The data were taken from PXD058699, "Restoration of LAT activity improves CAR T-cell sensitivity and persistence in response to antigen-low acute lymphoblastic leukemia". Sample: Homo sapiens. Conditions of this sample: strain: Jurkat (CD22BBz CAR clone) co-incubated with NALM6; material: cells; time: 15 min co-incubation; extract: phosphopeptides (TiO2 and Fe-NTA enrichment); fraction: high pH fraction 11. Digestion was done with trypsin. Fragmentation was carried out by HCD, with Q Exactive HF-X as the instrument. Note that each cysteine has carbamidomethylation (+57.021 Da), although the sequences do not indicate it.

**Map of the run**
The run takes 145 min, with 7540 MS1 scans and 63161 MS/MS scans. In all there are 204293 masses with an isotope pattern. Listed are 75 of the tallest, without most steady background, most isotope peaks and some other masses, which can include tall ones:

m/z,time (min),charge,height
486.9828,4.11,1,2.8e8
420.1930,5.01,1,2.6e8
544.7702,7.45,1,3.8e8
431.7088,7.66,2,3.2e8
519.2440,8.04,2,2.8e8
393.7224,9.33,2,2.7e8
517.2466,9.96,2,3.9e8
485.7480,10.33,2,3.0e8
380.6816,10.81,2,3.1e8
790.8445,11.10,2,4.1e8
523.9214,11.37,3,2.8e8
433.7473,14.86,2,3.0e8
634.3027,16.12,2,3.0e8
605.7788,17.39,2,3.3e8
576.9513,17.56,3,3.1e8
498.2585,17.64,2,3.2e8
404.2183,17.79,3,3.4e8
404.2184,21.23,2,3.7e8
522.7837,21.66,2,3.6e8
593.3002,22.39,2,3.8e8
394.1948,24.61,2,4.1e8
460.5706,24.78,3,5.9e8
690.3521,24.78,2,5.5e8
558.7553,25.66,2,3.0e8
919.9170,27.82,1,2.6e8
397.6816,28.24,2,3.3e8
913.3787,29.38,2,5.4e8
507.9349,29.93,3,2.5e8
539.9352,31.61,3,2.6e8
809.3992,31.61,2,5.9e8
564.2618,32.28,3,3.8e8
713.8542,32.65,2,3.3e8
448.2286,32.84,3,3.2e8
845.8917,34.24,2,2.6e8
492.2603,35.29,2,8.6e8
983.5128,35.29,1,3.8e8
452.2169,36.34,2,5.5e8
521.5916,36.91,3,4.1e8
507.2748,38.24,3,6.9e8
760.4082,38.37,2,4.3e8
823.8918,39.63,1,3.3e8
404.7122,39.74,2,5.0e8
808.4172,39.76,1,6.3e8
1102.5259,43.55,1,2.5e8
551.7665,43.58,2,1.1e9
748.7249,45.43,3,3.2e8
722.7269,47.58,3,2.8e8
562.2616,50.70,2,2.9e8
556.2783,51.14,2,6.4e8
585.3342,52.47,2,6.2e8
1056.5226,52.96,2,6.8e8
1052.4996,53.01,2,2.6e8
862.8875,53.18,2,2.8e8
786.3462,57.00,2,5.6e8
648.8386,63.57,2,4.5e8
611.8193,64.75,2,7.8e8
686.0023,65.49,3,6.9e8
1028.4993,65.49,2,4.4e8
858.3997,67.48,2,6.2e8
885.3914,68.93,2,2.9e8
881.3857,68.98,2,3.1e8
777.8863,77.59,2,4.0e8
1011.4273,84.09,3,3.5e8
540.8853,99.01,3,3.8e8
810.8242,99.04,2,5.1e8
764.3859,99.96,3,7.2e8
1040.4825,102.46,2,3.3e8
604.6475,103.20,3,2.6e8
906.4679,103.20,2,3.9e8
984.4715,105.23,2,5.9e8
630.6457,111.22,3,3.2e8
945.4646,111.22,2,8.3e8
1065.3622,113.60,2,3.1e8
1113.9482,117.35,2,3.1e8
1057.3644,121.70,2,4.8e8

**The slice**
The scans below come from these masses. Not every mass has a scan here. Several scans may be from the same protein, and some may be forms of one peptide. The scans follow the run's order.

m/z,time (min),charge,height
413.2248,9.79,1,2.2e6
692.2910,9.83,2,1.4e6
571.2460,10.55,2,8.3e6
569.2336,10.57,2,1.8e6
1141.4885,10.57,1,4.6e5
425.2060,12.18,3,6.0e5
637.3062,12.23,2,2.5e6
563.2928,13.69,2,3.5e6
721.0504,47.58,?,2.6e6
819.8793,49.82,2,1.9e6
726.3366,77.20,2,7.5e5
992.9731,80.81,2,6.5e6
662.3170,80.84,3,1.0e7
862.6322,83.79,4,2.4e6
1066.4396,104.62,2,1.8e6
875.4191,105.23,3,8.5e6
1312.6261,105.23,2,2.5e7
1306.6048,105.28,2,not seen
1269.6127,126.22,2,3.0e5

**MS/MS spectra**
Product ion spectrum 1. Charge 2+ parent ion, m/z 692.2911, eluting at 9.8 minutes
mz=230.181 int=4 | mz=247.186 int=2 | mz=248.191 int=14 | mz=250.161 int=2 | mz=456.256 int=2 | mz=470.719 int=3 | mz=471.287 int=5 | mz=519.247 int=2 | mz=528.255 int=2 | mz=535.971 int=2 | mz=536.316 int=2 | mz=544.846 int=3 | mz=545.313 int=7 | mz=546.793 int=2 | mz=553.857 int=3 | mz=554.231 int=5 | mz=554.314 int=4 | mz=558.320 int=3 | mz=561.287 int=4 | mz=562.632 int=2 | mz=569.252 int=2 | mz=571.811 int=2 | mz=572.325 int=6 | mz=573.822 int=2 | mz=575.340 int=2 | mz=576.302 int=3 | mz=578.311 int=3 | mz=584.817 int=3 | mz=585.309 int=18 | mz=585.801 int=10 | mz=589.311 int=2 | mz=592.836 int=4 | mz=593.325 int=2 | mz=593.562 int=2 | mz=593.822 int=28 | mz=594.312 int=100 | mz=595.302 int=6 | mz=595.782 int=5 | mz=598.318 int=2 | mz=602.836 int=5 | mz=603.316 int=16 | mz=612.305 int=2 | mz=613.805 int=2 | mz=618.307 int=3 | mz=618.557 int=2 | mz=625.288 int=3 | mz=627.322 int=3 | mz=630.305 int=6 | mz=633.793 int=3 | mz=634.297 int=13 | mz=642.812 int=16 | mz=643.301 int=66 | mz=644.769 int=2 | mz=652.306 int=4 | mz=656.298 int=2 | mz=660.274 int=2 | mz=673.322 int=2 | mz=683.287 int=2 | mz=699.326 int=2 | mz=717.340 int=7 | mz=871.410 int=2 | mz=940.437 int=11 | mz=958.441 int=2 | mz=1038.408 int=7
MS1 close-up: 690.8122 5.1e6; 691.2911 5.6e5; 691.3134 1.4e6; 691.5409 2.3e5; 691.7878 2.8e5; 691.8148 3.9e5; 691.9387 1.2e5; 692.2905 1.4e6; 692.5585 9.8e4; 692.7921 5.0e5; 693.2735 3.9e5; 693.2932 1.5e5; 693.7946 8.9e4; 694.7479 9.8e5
Fragment matches:
y2 248.191
y6 656.298
b2 250.161
b5 561.287
y2-H2O 230.181
y5-H3PO4 471.287
y6-H3PO4 558.320
b6-H3PO4 630.305
b7-H3PO4 717.340
b9-H3PO4 871.410
b10-H3PO4 1038.408
precursor-H3PO4++ 643.301
precursor-H2O++ 683.287
Sequences that fit:
* R[Label:13C(6)]SSSHS[Phospho]SPGS[Phospho]PK[Label:2H(4)] | low, 60%
Protein: Zinc finger CCHC domain-containing protein 8 (ZCCHC8, Q6NZY4), if the peptide is right

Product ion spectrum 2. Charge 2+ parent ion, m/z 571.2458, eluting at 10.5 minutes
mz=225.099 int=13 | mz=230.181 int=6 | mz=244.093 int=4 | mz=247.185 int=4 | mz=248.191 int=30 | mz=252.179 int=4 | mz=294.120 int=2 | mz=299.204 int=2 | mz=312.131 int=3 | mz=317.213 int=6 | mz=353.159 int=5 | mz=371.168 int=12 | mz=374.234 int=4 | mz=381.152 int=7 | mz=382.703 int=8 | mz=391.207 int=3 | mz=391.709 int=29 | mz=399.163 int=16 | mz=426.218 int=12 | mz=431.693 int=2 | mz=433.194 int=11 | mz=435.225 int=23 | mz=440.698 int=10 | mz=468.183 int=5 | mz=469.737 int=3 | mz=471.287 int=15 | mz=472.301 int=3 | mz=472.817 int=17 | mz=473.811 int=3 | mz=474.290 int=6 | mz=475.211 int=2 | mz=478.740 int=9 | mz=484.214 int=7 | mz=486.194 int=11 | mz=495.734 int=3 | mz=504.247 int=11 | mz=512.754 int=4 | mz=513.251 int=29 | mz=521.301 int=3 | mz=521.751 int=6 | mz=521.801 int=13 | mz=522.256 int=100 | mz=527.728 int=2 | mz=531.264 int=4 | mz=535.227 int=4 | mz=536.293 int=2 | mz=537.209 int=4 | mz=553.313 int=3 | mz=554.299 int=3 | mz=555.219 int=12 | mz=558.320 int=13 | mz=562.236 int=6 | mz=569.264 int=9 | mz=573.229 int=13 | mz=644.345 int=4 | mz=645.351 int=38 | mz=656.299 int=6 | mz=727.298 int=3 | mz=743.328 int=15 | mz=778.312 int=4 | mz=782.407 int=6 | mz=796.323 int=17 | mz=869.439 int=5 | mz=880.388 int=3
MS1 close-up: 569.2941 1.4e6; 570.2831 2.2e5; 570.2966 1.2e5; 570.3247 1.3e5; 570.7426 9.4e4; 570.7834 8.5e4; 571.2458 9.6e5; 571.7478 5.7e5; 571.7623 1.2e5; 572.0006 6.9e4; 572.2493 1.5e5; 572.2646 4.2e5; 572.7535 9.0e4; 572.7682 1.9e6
Fragment matches:
y2 248.191
y5 569.264
y6 656.299
y7 743.328
y8 880.388
y8++ 440.698
y9++ 484.214
y10++ 527.728
b4 399.163
b5 486.194
b6 573.229
b8 727.298
y2-H2O 230.181
y3-H3PO4 317.213
y4-H3PO4 374.234
y5-H3PO4 471.287
y6-H3PO4 558.320
y7-H3PO4 645.351
y8-H3PO4 782.407
y8-H3PO4++ 391.709
y8-H2O++ 431.693
y9-H3PO4 869.439
y9-H3PO4++ 435.225
y9-H2O++ 475.211
y10-H3PO4++ 478.740
b3-H2O 244.093
b4-H2O 381.152
b5-H2O 468.183
b6-H2O 555.219
b9-H3PO4 796.323
a4 371.168
precursor-H3PO4++ 522.256
precursor-H2O++ 562.236
SH internal 225.099
SSH-H2O internal 294.120
SSH internal 312.131
Sequences that fit:
* SSSHSSPGS[Phospho]PK[Label:2H(4)] | very high, 99%
Protein: Zinc finger CCHC domain-containing protein 8 (ZCCHC8, Q6NZY4)

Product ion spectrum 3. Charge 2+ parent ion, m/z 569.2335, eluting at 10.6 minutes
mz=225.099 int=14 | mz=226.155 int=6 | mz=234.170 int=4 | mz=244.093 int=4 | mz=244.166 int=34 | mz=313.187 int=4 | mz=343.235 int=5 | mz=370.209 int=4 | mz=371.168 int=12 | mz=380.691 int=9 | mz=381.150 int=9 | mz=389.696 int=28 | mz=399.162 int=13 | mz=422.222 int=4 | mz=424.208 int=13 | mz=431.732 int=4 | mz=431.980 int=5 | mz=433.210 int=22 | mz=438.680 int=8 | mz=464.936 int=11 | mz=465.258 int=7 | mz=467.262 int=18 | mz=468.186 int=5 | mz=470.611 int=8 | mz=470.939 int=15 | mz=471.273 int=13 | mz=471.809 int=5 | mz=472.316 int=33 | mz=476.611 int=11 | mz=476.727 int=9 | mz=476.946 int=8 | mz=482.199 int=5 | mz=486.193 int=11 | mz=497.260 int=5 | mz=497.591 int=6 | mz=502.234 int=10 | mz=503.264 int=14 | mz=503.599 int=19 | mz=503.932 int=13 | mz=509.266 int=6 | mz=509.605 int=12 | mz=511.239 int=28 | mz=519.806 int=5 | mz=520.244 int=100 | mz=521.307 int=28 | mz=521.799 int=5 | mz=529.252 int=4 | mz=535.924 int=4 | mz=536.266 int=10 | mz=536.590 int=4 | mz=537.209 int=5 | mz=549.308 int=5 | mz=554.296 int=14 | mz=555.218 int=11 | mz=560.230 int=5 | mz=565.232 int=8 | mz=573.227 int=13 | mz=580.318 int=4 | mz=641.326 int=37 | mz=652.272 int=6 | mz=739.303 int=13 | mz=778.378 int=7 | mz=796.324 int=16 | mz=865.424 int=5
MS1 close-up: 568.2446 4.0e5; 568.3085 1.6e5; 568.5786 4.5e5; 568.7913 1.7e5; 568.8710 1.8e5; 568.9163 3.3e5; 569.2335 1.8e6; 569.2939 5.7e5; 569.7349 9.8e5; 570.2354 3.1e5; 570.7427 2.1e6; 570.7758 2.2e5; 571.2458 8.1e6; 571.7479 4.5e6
Compared with scan 2, this peptide measures about 4.02 Da lighter. Recurring here: that scan's b4, b5 and b6. Shifted by that mass, divided by the ion's charge: that scan's y2 to 244.166, y5 to 565.232, y6 to 652.272, y7 to 739.303, y8++ to 438.680.
Fragment matches:
y2 244.166
y4 468.186
y5 565.232
y6 652.272
y7 739.303
y8++ 438.680
y9++ 482.199
b4 399.162
b5 486.193
b6 573.227
y2-H2O 226.155
y3-H3PO4 313.187
y4-H3PO4 370.209
y5-H3PO4 467.262
y6-H3PO4 554.296
y7-H3PO4 641.326
y8-H3PO4 778.378
y8-H3PO4++ 389.696
y9-H3PO4 865.424
y9-H3PO4++ 433.210
y10-H3PO4++ 476.727
b3-H2O 244.093
b4-H2O 381.150
b6-H2O 555.218
b9-H3PO4 796.324
a4 371.168
precursor-H3PO4++ 520.244
precursor-H2O++ 560.230
SH internal 225.099
Sequences that fit:
* SSSHSSPGS[Phospho]PK | very high, 99%
Protein: Zinc finger CCHC domain-containing protein 8 (ZCCHC8, Q6NZY4)

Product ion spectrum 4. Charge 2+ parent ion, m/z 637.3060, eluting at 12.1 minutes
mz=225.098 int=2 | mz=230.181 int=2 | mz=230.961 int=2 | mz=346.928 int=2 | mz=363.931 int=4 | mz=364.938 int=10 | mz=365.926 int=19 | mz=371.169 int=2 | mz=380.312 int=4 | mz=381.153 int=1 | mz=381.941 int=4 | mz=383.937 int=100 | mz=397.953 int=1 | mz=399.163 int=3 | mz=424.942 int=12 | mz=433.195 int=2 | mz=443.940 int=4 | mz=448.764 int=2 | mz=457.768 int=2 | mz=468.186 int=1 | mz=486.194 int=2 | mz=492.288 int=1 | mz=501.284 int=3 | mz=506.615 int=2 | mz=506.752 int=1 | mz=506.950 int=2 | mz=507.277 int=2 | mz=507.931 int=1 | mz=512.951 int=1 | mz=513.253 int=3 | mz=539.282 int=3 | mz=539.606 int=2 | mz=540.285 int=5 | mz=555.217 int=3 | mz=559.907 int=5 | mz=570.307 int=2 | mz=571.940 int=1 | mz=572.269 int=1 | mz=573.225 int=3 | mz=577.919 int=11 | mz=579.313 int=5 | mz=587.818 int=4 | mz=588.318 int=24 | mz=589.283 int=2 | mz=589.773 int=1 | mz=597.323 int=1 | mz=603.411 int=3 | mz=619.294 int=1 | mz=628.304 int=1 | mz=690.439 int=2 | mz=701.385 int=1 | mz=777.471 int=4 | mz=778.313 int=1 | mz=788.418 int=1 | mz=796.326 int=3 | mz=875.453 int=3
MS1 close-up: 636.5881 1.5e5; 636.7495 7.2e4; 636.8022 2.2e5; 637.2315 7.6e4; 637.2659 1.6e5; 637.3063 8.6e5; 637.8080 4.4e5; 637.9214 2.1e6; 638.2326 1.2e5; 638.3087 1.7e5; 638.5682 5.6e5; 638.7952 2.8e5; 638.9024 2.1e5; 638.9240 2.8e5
Compared with scan 2, this peptide measures about 132.12 Da heavier. The peaks in common include that scan's b4, b5 and b6. Moved by the same mass, divided by the ion's charge: scan 2's y2 to 380.312 (y3 here), y5 to 701.385 (y6 here), y6 to 788.418 (y7 here), y7 to 875.453 (y8 here), y8++ to 506.752 (y9++ here).
Fragment matches:
y3 380.312
y6 701.385
y7 788.418
y8 875.453
y9++ 506.752
b4 399.163
b5 486.194
b6 573.225
y6-H3PO4 603.411
y7-H3PO4 690.439
y8-H3PO4 777.471
y9-H3PO4++ 457.768
y10-H3PO4++ 501.284
b4-H2O 381.153
b5-H2O 468.186
b6-H2O 555.217
b9-H3PO4 796.326
b11-H3PO4++ 513.253
a4 371.169
precursor-H3PO4++ 588.318
precursor-H2O++ 628.304
Sequences that fit:
* SSSHSSPGS[Phospho]PK[Label:2H(4)]K[Label:2H(4)] | very high, 99%
Protein: Zinc finger CCHC domain-containing protein 8 (ZCCHC8, Q6NZY4)

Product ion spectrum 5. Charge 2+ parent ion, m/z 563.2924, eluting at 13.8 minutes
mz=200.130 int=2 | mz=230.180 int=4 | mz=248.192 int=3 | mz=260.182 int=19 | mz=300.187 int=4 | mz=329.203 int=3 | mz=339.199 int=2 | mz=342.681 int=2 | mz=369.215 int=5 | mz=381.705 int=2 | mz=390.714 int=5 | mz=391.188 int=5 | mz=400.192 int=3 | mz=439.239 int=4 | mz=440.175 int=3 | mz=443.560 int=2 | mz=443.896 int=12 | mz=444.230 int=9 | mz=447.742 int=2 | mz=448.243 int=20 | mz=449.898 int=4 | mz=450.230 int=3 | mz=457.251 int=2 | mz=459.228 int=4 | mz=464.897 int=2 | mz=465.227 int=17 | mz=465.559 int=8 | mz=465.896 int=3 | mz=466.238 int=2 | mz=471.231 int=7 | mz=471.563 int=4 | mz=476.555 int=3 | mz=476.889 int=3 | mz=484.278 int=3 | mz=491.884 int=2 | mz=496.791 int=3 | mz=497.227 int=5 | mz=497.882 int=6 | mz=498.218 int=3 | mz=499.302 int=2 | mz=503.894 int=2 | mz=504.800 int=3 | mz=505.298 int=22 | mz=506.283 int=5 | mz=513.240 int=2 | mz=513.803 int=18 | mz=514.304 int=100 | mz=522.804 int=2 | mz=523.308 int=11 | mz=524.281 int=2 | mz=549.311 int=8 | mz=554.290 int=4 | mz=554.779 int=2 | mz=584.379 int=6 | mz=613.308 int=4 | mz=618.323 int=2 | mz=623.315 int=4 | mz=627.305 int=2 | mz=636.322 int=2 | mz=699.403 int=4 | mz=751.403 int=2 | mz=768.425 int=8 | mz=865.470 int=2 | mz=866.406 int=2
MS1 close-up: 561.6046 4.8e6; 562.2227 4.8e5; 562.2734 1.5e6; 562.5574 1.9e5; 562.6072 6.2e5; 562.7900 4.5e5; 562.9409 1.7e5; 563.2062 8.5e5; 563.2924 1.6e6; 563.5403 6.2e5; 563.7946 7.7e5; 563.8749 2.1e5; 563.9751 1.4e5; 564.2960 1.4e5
Fragment matches:
y2 248.192
y5 584.379
y6 699.403
y7 866.406
b2 260.182
y2-H2O 230.180
y7-H3PO4 768.425
b3-H3PO4 329.203
b4-H3PO4 444.230
b7-H3PO4++ 390.714
b8-H3PO4++ 439.239
precursor-H3PO4++ 514.304
precursor-H2O++ 554.290
precursor-NH3++ 554.779
Sequences that fit:
* R[Label:13C(6)]PS[Phospho]DSSR[Label:13C(6)]PK[Label:2H(4)] | very high, 99%
Protein: SNW domain-containing protein 1 (SNW1, Q13573)

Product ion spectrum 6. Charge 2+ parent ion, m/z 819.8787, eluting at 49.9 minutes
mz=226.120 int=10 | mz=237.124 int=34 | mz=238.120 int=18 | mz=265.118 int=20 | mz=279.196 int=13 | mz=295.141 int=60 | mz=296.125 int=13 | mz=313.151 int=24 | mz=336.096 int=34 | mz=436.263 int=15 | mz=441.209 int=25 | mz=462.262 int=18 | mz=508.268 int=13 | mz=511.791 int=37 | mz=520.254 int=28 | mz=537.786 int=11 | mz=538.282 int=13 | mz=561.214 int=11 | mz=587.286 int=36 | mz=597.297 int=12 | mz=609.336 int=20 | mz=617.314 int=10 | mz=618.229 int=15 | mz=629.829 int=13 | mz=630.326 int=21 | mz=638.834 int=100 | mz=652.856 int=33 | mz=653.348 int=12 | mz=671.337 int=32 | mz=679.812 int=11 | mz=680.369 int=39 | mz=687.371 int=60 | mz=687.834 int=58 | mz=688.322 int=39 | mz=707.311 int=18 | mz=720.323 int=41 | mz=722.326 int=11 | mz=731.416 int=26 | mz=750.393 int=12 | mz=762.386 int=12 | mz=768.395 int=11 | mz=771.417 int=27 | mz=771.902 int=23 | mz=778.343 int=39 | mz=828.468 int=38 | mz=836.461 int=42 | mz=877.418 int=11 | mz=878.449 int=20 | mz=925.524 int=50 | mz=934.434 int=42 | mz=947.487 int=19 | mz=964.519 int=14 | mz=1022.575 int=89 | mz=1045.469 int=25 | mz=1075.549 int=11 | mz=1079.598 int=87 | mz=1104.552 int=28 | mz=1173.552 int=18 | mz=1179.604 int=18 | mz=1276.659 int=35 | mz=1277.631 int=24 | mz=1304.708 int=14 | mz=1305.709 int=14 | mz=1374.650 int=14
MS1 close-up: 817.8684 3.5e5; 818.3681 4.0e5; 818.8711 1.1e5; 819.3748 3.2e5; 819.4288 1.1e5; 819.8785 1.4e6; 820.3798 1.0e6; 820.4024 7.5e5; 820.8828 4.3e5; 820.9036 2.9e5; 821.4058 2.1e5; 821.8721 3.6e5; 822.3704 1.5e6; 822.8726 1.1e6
Fragment matches:
y3 279.196
y6 707.311
y7 778.343
y8 877.418
y9 934.434
y13 1374.650
y13++ 687.834
b2 265.118
y5-H3PO4 462.262
y6-H3PO4 609.336
y7-H3PO4 680.369
y9-H3PO4 836.461
y10-H3PO4 964.519
y10-NH3 1045.469
y12-H3PO4 1179.604
y13-H3PO4 1276.659
y13-H3PO4++ 638.834
a2 237.124
PSQ-H2O internal 295.141
PSQ internal 313.151
PSQQ internal 441.209
PSQQGV internal 597.297
Sequences that fit:
* YTPSQQGVAFNS[Phospho]GAK[Label:2H(4)] | very high, 99%
Protein: SNW domain-containing protein 1 (SNW1, Q13573)

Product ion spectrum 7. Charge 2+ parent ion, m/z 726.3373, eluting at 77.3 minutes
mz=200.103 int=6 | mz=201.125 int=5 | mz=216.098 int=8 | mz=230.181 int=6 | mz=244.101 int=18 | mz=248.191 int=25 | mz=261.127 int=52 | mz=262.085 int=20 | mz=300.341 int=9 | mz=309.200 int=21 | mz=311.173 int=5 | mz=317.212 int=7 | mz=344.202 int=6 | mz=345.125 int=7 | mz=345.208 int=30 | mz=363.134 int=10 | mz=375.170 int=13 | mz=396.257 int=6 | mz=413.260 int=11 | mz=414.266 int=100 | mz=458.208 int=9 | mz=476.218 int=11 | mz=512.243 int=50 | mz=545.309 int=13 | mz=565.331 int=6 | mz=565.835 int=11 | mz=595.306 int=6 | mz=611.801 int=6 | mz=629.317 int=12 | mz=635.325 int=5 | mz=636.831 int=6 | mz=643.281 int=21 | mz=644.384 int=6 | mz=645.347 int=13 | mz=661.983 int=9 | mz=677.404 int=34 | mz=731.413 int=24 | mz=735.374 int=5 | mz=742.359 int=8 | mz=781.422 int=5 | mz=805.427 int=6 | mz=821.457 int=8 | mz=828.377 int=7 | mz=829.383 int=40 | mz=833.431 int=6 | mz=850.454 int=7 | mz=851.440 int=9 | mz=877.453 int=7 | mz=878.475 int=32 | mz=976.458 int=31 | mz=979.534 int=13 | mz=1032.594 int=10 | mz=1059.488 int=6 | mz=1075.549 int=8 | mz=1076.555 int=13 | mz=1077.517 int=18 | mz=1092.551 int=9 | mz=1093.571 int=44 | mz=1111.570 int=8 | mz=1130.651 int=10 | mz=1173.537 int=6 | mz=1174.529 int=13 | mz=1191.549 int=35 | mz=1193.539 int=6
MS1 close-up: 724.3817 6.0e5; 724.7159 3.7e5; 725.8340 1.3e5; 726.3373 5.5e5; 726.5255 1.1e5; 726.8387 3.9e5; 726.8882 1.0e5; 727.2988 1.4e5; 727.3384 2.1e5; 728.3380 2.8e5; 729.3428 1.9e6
Fragment matches:
y2 248.191
y4 512.243
y5 643.281
y6 742.359
y7 829.383
y8 976.458
y10 1191.549
b2 261.127
b3 375.170
b4 476.218
y2-H2O 230.181
y3-H3PO4 317.212
y4-H3PO4 414.266
y5-H3PO4 545.309
y6-H3PO4 644.384
y7-H3PO4 731.413
y8-H3PO4 878.475
y9-H3PO4 979.534
y9-H2O 1059.488
y10-H3PO4 1093.571
y10-H2O 1173.537
y10-NH3 1174.529
b3-CH4SO 311.173
b4-H2O 458.208
NT internal 216.098
M[Oxidation]N internal 262.085
M[Oxidation]NT-H2O internal 345.125
M[Oxidation]NT internal 363.134
Sequences that fit:
* IM[Oxidation]NTFSVMPS[Phospho]PK[Label:2H(4)] | very high, 99%
Protein: Tubulin beta-2A chain (TUBB2A, Q13885) (or a close relative)

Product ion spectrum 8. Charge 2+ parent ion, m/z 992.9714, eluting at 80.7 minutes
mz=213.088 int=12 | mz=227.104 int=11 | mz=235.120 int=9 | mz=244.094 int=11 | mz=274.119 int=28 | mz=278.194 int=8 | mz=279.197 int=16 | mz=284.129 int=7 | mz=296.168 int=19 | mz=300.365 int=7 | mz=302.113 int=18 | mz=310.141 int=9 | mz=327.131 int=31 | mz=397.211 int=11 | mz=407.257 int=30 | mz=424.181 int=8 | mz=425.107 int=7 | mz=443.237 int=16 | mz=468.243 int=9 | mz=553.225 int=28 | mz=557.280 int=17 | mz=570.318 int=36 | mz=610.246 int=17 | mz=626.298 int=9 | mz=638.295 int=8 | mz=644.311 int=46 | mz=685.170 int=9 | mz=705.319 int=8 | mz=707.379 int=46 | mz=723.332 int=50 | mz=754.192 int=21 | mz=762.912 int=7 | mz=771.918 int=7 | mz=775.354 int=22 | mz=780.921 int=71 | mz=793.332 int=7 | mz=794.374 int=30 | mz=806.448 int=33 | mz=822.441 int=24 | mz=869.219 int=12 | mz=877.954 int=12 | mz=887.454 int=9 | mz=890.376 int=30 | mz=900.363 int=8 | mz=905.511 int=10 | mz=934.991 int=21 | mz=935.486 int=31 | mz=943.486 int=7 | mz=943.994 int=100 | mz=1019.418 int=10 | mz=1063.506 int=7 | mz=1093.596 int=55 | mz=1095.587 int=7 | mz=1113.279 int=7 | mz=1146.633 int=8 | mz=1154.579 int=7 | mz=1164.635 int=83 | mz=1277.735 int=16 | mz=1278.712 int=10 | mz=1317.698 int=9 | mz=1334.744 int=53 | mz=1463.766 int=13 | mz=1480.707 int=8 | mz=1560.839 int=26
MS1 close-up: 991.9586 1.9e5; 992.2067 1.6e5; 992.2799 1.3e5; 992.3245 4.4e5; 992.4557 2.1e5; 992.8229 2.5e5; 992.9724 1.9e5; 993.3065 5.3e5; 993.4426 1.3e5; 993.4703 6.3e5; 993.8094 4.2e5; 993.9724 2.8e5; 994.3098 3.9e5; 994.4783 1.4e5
Fragment matches:
y3 279.197
y5 407.257
y6 570.318
y7 707.379
y8 806.448
y9 905.511
y11 1093.596
y12 1164.635
y14 1334.744
y16 1560.839
y16++ 780.921
b3 244.094
b4 425.107
y12-H2O 1146.633
y14-NH3 1317.698
y16-H2O++ 771.918
y17-H3PO4++ 822.441
b4-H3PO4 327.131
b5-H3PO4 424.181
b6-H3PO4 553.225
b7-H3PO4 610.246
b8-H3PO4 723.332
b9-H3PO4 794.374
b15-H3PO4 1480.707
precursor-H3PO4++ 943.994
PE internal 227.104
PEGL internal 397.211
Sequences that fit:
* GGET[Phospho]PEGLATSVVHYGAGAK[Label:2H(4)] | very high, 99%
Protein: Proline-rich protein 12 (PRR12, Q9ULL5)

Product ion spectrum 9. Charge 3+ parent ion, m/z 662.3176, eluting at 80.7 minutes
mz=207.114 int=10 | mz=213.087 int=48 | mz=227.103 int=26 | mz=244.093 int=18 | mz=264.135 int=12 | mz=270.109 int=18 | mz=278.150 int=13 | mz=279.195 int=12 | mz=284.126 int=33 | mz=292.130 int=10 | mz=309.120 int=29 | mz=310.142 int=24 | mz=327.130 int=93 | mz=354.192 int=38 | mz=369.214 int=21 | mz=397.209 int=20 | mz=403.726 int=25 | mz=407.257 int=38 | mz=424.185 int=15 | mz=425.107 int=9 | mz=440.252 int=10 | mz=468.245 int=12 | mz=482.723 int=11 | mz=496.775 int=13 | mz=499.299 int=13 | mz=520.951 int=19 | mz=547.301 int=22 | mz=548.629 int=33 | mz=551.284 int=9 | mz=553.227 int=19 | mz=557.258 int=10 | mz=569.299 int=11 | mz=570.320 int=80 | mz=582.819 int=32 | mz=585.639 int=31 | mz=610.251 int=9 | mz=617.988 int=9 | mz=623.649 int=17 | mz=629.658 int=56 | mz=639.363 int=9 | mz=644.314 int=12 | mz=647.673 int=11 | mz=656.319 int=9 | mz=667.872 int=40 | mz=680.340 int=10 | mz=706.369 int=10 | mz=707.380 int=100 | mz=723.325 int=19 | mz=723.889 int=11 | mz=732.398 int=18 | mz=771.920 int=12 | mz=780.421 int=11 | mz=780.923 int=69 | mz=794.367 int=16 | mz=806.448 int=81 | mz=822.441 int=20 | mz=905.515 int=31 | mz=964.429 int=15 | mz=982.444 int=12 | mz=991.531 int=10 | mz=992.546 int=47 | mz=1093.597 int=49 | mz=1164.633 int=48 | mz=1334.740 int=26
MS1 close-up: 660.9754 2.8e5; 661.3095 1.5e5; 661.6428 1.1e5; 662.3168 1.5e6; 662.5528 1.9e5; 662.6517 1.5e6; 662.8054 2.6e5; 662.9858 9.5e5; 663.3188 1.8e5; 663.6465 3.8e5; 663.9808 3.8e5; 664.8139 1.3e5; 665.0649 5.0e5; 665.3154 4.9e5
The same neutral mass as scan 8, in a different charge state and at about the same time. Recurring here: that scan's y6, y7, y8, y9, y11, y12, y14 and y16++.
Fragment matches:
y3 279.195
y5 407.257
y6 570.320
y7 707.380
y7++ 354.192
y8 806.448
y8++ 403.726
y9 905.515
y10 992.546
y10++ 496.775
y11 1093.597
y11++ 547.301
y12 1164.633
y12++ 582.819
y13++ 639.363
y14 1334.740
y14++ 667.872
y15++ 732.398
y16++ 780.923
b3 244.093
b4 425.107
y16-H2O++ 771.920
y17-H3PO4++ 822.441
b4-H3PO4 327.130
b5-H3PO4 424.185
b6-H3PO4 553.227
b7-H3PO4 610.251
b8-H3PO4 723.325
b9-H3PO4 794.367
b11-H3PO4 982.444
precursor-H3PO4+++ 629.658
precursor-H2O+++ 656.319
PE internal 227.103
PEG internal 284.126
YGA internal 292.130
PEGL internal 397.209
PEGLA internal 468.245
Sequences that fit:
* GGET[Phospho]PEGLATSVVHYGAGAK[Label:2H(4)] | very high, 99%
Protein: Proline-rich protein 12 (PRR12, Q9ULL5)

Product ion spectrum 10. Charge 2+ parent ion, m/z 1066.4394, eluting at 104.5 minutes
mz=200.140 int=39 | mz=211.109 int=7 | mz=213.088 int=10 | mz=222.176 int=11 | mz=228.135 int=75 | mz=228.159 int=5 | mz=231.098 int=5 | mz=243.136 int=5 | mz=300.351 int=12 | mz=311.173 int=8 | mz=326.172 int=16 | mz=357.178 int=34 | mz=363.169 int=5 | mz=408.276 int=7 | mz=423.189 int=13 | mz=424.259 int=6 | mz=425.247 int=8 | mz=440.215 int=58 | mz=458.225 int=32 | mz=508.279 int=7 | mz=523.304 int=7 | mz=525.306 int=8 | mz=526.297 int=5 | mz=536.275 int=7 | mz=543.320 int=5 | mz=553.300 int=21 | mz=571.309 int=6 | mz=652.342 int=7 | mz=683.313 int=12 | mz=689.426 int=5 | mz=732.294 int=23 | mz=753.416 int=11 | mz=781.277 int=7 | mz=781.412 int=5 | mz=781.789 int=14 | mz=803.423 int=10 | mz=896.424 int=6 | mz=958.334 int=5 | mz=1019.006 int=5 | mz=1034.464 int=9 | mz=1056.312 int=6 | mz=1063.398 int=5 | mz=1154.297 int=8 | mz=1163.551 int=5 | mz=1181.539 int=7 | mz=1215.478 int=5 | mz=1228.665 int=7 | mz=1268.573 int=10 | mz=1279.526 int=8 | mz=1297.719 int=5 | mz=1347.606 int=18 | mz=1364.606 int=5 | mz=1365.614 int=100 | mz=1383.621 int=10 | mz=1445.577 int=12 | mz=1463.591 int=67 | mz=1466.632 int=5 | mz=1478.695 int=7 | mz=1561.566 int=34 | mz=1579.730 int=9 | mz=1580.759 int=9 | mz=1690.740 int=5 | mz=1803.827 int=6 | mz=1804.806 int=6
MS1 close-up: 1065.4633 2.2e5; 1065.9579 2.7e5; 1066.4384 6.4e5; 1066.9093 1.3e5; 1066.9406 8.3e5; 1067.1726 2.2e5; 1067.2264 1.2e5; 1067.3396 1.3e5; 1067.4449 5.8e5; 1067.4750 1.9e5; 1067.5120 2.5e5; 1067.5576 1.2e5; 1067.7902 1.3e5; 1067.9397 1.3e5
Fragment matches:
y2 222.176
y4 408.276
y5 523.304
y6 652.342
y8 896.424
y13 1561.566
y13++ 781.277
b2 228.135
b3 357.178
b4 458.225
b5 571.309
y13-H3PO4 1463.591
y13-H3PO4++ 732.294
b2-NH3 211.109
b4-H2O 440.215
b5-H2O 553.300
a2 200.140
ET-H2O internal 213.088
ET internal 231.098
LE internal 243.136
Sequences that fit:
* NLETLPSFS[Phospho]S[Phospho]DEEDSVAK[Label:2H(4)] | low, 50%
* NLETLPS[Phospho]FSS[Phospho]DEEDSVAK[Label:2H(4)] | very low, 35%
* NLETLPS[Phospho]FS[Phospho]SDEEDSVAK[Label:2H(4)] | very low, 15%
Protein: Proline-rich protein 12 (PRR12, Q9ULL5)

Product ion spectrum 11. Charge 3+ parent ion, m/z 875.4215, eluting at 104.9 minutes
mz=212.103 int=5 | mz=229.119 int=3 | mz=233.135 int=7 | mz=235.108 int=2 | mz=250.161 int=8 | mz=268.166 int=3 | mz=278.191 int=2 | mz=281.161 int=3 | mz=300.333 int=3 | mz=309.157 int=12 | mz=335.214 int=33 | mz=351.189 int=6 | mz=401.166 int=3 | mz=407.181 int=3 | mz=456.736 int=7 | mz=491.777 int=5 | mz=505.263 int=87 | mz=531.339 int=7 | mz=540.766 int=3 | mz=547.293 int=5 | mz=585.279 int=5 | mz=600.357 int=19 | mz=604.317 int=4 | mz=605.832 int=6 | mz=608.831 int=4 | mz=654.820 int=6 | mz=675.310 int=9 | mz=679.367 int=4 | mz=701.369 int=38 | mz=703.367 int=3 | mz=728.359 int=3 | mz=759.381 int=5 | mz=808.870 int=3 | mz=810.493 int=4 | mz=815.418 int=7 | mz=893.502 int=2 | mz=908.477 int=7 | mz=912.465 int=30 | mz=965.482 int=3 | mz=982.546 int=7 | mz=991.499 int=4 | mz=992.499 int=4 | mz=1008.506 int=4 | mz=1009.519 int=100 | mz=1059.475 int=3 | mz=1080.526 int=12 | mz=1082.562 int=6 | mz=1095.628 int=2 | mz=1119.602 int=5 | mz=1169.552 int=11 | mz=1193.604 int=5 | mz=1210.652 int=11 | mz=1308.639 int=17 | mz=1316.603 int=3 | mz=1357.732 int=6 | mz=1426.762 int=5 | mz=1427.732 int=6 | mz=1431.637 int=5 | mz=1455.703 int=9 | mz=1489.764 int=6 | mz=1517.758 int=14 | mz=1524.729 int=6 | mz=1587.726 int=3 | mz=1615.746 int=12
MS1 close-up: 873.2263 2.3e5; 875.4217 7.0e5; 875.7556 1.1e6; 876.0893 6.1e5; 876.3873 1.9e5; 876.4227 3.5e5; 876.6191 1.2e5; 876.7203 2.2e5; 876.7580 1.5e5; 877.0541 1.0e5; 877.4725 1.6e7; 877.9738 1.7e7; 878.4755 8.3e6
Fragment matches:
y2 278.191
y3 335.214
y5 547.293
y6 604.317
y7 701.369
y7++ 351.189
y8 815.418
y9 912.465
y9++ 456.736
y10 1009.519
y10++ 505.263
y11 1169.552
y11++ 585.279
y12 1316.603
y13 1431.637
b2 250.161
b5 531.339
b8 908.477
b9 965.482
b10 1080.526
b10++ 540.766
b11 1193.604
b12 1308.639
b12++ 654.820
b13 1455.703
b13++ 728.359
b14 1615.746
y10-H2O 991.499
y10-NH3 992.499
b2-NH3 233.135
b6-H3PO4 600.357
b8-H3PO4 810.493
b10-H3PO4 982.546
b10-H3PO4++ 491.777
b11-H3PO4 1095.628
b12-H3PO4 1210.652
b12-H3PO4++ 605.832
b13-H3PO4 1357.732
b13-H3PO4++ 679.367
b14-H3PO4 1517.758
b14-H3PO4++ 759.381
PN internal 212.103
DI internal 229.119
PLG internal 268.166
PPN internal 309.157
GDID internal 401.166
Sequences that fit:
* SR[Label:13C(6)]PALS[Phospho]PLGDIDFCPPNPGPDGPR[Label:13C(6)] | very high, 99%
Protein: Proline-rich protein 12 (PRR12, Q9ULL5)

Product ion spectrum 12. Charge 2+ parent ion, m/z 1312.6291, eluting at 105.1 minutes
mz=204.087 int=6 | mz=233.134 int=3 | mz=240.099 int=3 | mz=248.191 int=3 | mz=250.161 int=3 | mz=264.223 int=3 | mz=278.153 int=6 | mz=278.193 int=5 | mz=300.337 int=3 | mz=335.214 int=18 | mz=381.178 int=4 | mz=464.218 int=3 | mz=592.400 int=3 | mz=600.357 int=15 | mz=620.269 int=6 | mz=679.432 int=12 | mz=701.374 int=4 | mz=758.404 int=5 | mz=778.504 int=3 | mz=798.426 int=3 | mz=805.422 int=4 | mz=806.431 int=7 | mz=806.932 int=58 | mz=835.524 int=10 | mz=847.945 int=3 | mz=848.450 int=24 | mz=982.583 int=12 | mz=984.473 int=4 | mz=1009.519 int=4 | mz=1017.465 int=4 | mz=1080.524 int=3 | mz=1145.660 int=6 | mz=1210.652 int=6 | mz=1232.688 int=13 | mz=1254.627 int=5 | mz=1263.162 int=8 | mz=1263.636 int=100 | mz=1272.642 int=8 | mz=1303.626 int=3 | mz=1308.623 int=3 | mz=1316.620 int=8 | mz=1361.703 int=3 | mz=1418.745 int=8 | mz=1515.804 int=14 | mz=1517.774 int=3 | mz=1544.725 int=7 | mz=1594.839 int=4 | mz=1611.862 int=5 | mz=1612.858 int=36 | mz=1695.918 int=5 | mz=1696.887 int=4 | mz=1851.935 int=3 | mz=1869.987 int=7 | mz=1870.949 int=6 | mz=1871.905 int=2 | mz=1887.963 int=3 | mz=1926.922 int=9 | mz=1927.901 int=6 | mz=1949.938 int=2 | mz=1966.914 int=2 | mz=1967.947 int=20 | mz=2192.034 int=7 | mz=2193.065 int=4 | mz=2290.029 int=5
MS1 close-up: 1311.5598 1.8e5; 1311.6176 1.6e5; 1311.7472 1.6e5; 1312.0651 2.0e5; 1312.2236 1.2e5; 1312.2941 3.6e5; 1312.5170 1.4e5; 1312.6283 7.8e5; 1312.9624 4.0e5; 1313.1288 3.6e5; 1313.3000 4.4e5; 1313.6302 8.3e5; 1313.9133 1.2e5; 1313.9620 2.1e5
The same neutral mass as scan 11, at another charge and at about the same time. The peaks in common include that scan's b2, b10, b12, y2, y3, y7, y10 and y12.
Fragment matches:
y2 278.193
y3 335.214
y7 701.374
y10 1009.519
y12 1316.620
y14 1544.725
y18 1926.922
b2 250.161
b10 1080.524
b12 1308.623
b21 2290.029
b2-NH3 233.134
b6-H3PO4 600.357
b12-H3PO4 1210.652
b14-H3PO4 1517.774
b21-H3PO4 2192.034
precursor-H3PO4++ 1263.636
precursor-H2O++ 1303.626
Sequences that fit:
* SR[Label:13C(6)]PALS[Phospho]PLGDIDFCPPNPGPDGPR[Label:13C(6)] | high, 85%
Protein: Proline-rich protein 12 (PRR12, Q9ULL5)

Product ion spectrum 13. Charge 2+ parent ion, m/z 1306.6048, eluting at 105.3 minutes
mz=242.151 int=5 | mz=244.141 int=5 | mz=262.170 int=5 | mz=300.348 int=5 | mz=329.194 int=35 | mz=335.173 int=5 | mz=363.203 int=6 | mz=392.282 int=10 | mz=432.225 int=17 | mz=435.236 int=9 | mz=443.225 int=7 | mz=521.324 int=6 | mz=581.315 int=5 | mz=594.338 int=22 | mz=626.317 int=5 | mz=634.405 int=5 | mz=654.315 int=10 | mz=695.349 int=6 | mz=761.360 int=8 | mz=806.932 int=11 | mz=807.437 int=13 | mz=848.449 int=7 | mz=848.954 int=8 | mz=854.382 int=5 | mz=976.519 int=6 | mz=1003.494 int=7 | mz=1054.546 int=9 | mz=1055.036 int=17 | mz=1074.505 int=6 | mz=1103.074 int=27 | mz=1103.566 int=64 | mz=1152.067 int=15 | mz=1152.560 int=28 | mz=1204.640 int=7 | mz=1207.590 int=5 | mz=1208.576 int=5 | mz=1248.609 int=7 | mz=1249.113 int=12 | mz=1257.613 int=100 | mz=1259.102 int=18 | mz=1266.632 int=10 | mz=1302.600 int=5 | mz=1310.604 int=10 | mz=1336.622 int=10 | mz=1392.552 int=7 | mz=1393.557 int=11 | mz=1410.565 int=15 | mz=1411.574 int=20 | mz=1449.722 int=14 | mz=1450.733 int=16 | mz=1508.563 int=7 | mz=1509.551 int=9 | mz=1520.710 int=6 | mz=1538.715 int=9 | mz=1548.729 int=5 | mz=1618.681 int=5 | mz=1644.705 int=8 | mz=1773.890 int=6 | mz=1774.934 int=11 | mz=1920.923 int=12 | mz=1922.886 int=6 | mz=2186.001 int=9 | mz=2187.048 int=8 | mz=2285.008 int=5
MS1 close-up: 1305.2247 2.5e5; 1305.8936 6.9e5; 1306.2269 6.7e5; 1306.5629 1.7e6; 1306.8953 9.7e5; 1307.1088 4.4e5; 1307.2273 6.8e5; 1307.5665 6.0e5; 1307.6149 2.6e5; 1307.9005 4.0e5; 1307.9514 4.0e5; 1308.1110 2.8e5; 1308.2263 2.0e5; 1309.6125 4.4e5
Fragment matches:
y3 329.194
y7 695.349
y10 1003.494
y12 1310.604
y14 1538.715
y18 1920.923
b2 244.141
b10 1074.505
b12 1302.600
y14-H2O 1520.710
b6-H3PO4 594.338
b10-H3PO4 976.519
b12-H3PO4 1204.640
b21-H3PO4 2186.001
precursor-H3PO4++ 1257.613
Sequences that fit:
* SRPALS[Phospho]PLGDIDFCPPNPGPDGPR | high, 85%
Protein: Proline-rich protein 12 (PRR12, Q9ULL5)

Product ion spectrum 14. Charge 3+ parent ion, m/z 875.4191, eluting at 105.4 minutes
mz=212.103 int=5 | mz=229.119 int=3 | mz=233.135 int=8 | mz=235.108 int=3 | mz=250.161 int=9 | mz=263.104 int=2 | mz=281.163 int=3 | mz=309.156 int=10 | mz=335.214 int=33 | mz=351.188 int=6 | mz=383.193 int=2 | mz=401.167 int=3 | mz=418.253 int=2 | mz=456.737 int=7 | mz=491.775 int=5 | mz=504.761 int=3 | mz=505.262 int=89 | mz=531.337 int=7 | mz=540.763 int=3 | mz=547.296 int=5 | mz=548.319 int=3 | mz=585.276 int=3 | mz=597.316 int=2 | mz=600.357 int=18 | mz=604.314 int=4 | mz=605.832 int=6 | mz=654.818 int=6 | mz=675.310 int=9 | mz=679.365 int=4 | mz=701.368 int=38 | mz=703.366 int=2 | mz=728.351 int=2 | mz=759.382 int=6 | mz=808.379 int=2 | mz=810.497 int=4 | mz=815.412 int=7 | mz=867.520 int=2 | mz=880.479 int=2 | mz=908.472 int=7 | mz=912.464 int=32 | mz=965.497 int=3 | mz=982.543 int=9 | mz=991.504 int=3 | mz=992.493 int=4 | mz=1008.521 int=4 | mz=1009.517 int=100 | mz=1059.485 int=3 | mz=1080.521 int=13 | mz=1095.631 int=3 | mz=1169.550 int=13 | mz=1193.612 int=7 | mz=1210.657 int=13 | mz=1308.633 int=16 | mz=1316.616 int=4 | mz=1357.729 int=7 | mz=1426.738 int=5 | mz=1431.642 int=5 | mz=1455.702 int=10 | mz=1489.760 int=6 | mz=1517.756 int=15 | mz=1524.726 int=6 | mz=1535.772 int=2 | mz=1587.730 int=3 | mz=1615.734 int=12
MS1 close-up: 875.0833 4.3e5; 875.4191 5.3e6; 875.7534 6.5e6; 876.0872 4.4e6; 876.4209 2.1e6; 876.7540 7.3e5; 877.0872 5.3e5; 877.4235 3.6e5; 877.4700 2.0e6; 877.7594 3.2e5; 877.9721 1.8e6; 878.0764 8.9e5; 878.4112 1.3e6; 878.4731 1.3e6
Same precursor as scan 11 and at about the same time. The peaks in common include that scan's y9, y9++, y10, y10++, y11, y11++, y12 and y13.
Fragment matches:
y3 335.214
y5 547.296
y6 604.314
y7 701.368
y7++ 351.188
y8 815.412
y9 912.464
y9++ 456.737
y10 1009.517
y10++ 505.262
y11 1169.550
y11++ 585.276
y12 1316.616
y13 1431.642
b2 250.161
b4 418.253
b5 531.337
b8 908.472
b9 965.497
b10 1080.521
b10++ 540.763
b11 1193.612
b12 1308.633
b12++ 654.818
b13 1455.702
b13++ 728.351
b14 1615.734
y10-H2O 991.504
y10-NH3 992.493
b2-NH3 233.135
b6-H3PO4 600.357
b8-H3PO4 810.497
b9-H3PO4 867.520
b10-H3PO4 982.543
b10-H3PO4++ 491.775
b11-H3PO4 1095.631
b11-H3PO4++ 548.319
b12-H3PO4 1210.657
b12-H3PO4++ 605.832
b13-H3PO4 1357.729
b13-H3PO4++ 679.365
b14-H3PO4 1517.756
b14-H3PO4++ 759.382
a8 880.479
a14 1587.730
PN internal 212.103
DI internal 229.119
DF-CO internal 235.108
DF internal 263.104
PPN internal 309.156
PLGD internal 383.193
GDID internal 401.167
Sequences that fit:
* SR[Label:13C(6)]PALS[Phospho]PLGDIDFCPPNPGPDGPR[Label:13C(6)] | very high, 99%
Protein: Proline-rich protein 12 (PRR12, Q9ULL5)

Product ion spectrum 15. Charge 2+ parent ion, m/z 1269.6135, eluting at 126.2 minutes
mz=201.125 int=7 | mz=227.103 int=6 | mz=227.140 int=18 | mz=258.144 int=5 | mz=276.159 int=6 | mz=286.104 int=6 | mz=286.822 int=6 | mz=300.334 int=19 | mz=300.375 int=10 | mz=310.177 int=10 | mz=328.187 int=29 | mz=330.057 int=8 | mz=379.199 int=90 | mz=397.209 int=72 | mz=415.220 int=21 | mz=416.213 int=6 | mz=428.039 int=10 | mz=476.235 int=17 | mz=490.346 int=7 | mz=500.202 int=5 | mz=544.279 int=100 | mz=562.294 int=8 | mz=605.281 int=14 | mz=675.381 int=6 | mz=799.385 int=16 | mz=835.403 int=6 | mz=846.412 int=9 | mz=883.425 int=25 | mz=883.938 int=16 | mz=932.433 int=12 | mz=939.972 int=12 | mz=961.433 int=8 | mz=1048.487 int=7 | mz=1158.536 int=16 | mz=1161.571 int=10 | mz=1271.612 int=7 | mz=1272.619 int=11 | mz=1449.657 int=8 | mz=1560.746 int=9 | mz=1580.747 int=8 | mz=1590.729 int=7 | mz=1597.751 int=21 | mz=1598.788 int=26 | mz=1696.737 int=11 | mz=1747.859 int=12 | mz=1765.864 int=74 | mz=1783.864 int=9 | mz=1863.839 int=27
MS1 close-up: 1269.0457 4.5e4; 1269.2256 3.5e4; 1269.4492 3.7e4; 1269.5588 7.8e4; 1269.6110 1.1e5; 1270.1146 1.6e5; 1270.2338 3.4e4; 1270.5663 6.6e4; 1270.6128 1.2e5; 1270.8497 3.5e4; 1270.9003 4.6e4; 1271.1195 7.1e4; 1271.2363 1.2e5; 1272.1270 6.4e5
Fragment matches:
y2 276.159
y4 476.235
y5 605.281
y7 846.412
y8 961.433
y16 1863.839
y16++ 932.433
b2 227.140
b3 328.187
b4 415.220
b5 562.294
b6 675.381
y2-H2O 258.144
y10-H3PO4 1158.536
y11-H3PO4 1271.612
y14-H3PO4 1597.751
y14-H3PO4++ 799.385
y16-H3PO4 1765.864
y16-H3PO4++ 883.425
y17-H3PO4++ 939.972
b3-H2O 310.177
b4-H2O 397.209
b5-H2O 544.279
b14-NH3 1560.746
y11-H3PO4 13C 1272.619
Sequences that fit:
* [Acetyl]-ALTSFLPAPTQLS[Phospho]QDQLEAEEK | very high, 99%
Protein: SNW domain-containing protein 1 (SNW1, Q13573)

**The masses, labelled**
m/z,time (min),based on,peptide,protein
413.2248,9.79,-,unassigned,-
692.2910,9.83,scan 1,R[Label:13C(6)]SSSHS[Phospho]SPGS[Phospho]PK[Label:2H(4)] (uncertain),"ZCCHC8, if the peptide is right"
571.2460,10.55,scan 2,SSSHSSPGS[Phospho]PK[Label:2H(4)],ZCCHC8
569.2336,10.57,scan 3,SSSHSSPGS[Phospho]PK,ZCCHC8
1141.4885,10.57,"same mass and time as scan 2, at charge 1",SSSHSSPGS[Phospho]PK[Label:2H(4)],ZCCHC8
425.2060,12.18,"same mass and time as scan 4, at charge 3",SSSHSSPGS[Phospho]PK[Label:2H(4)]K[Label:2H(4)],ZCCHC8
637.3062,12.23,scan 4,SSSHSSPGS[Phospho]PK[Label:2H(4)]K[Label:2H(4)],ZCCHC8
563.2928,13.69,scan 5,R[Label:13C(6)]PS[Phospho]DSSR[Label:13C(6)]PK[Label:2H(4)],SNW1
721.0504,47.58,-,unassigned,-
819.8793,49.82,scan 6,YTPSQQGVAFNS[Phospho]GAK[Label:2H(4)],SNW1
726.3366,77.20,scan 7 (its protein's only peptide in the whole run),IM[Oxidation]NTFSVMPS[Phospho]PK[Label:2H(4)],TUBB2A (or a close relative) (rests on one peptide)
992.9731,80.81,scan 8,GGET[Phospho]PEGLATSVVHYGAGAK[Label:2H(4)],PRR12
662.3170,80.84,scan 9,GGET[Phospho]PEGLATSVVHYGAGAK[Label:2H(4)],PRR12
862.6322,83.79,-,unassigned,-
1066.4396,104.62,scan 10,NLETLPSFS[Phospho]S[Phospho]DEEDSVAK[Label:2H(4)] (site uncertain),PRR12
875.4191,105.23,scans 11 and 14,SR[Label:13C(6)]PALS[Phospho]PLGDIDFCPPNPGPDGPR[Label:13C(6)],PRR12
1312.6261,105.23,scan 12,SR[Label:13C(6)]PALS[Phospho]PLGDIDFCPPNPGPDGPR[Label:13C(6)],PRR12
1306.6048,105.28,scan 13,SRPALS[Phospho]PLGDIDFCPPNPGPDGPR,PRR12
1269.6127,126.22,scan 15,[Acetyl]-ALTSFLPAPTQLS[Phospho]QDQLEAEEK,SNW1

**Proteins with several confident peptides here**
- Scans 2, 3 and 4: 2 peptides of Zinc finger CCHC domain-containing protein 8 (ZCCHC8, Q6NZY4). These scans cover residues 419-430 of its 707 residues. Scan 1 may belong here too.
- Scans 5, 6 and 15: 3 peptides of SNW domain-containing protein 1 (SNW1, Q13573). These scans cover residues 2-23, 179-193 and 516-524 of its 536 residues.
- Scans 8, 9, 10, 11, 12, 13 and 14: 3 peptides of Proline-rich protein 12 (PRR12, Q9ULL5). These scans cover residues 735-754, 1130-1153 and 1373-1390 of its 2036 residues.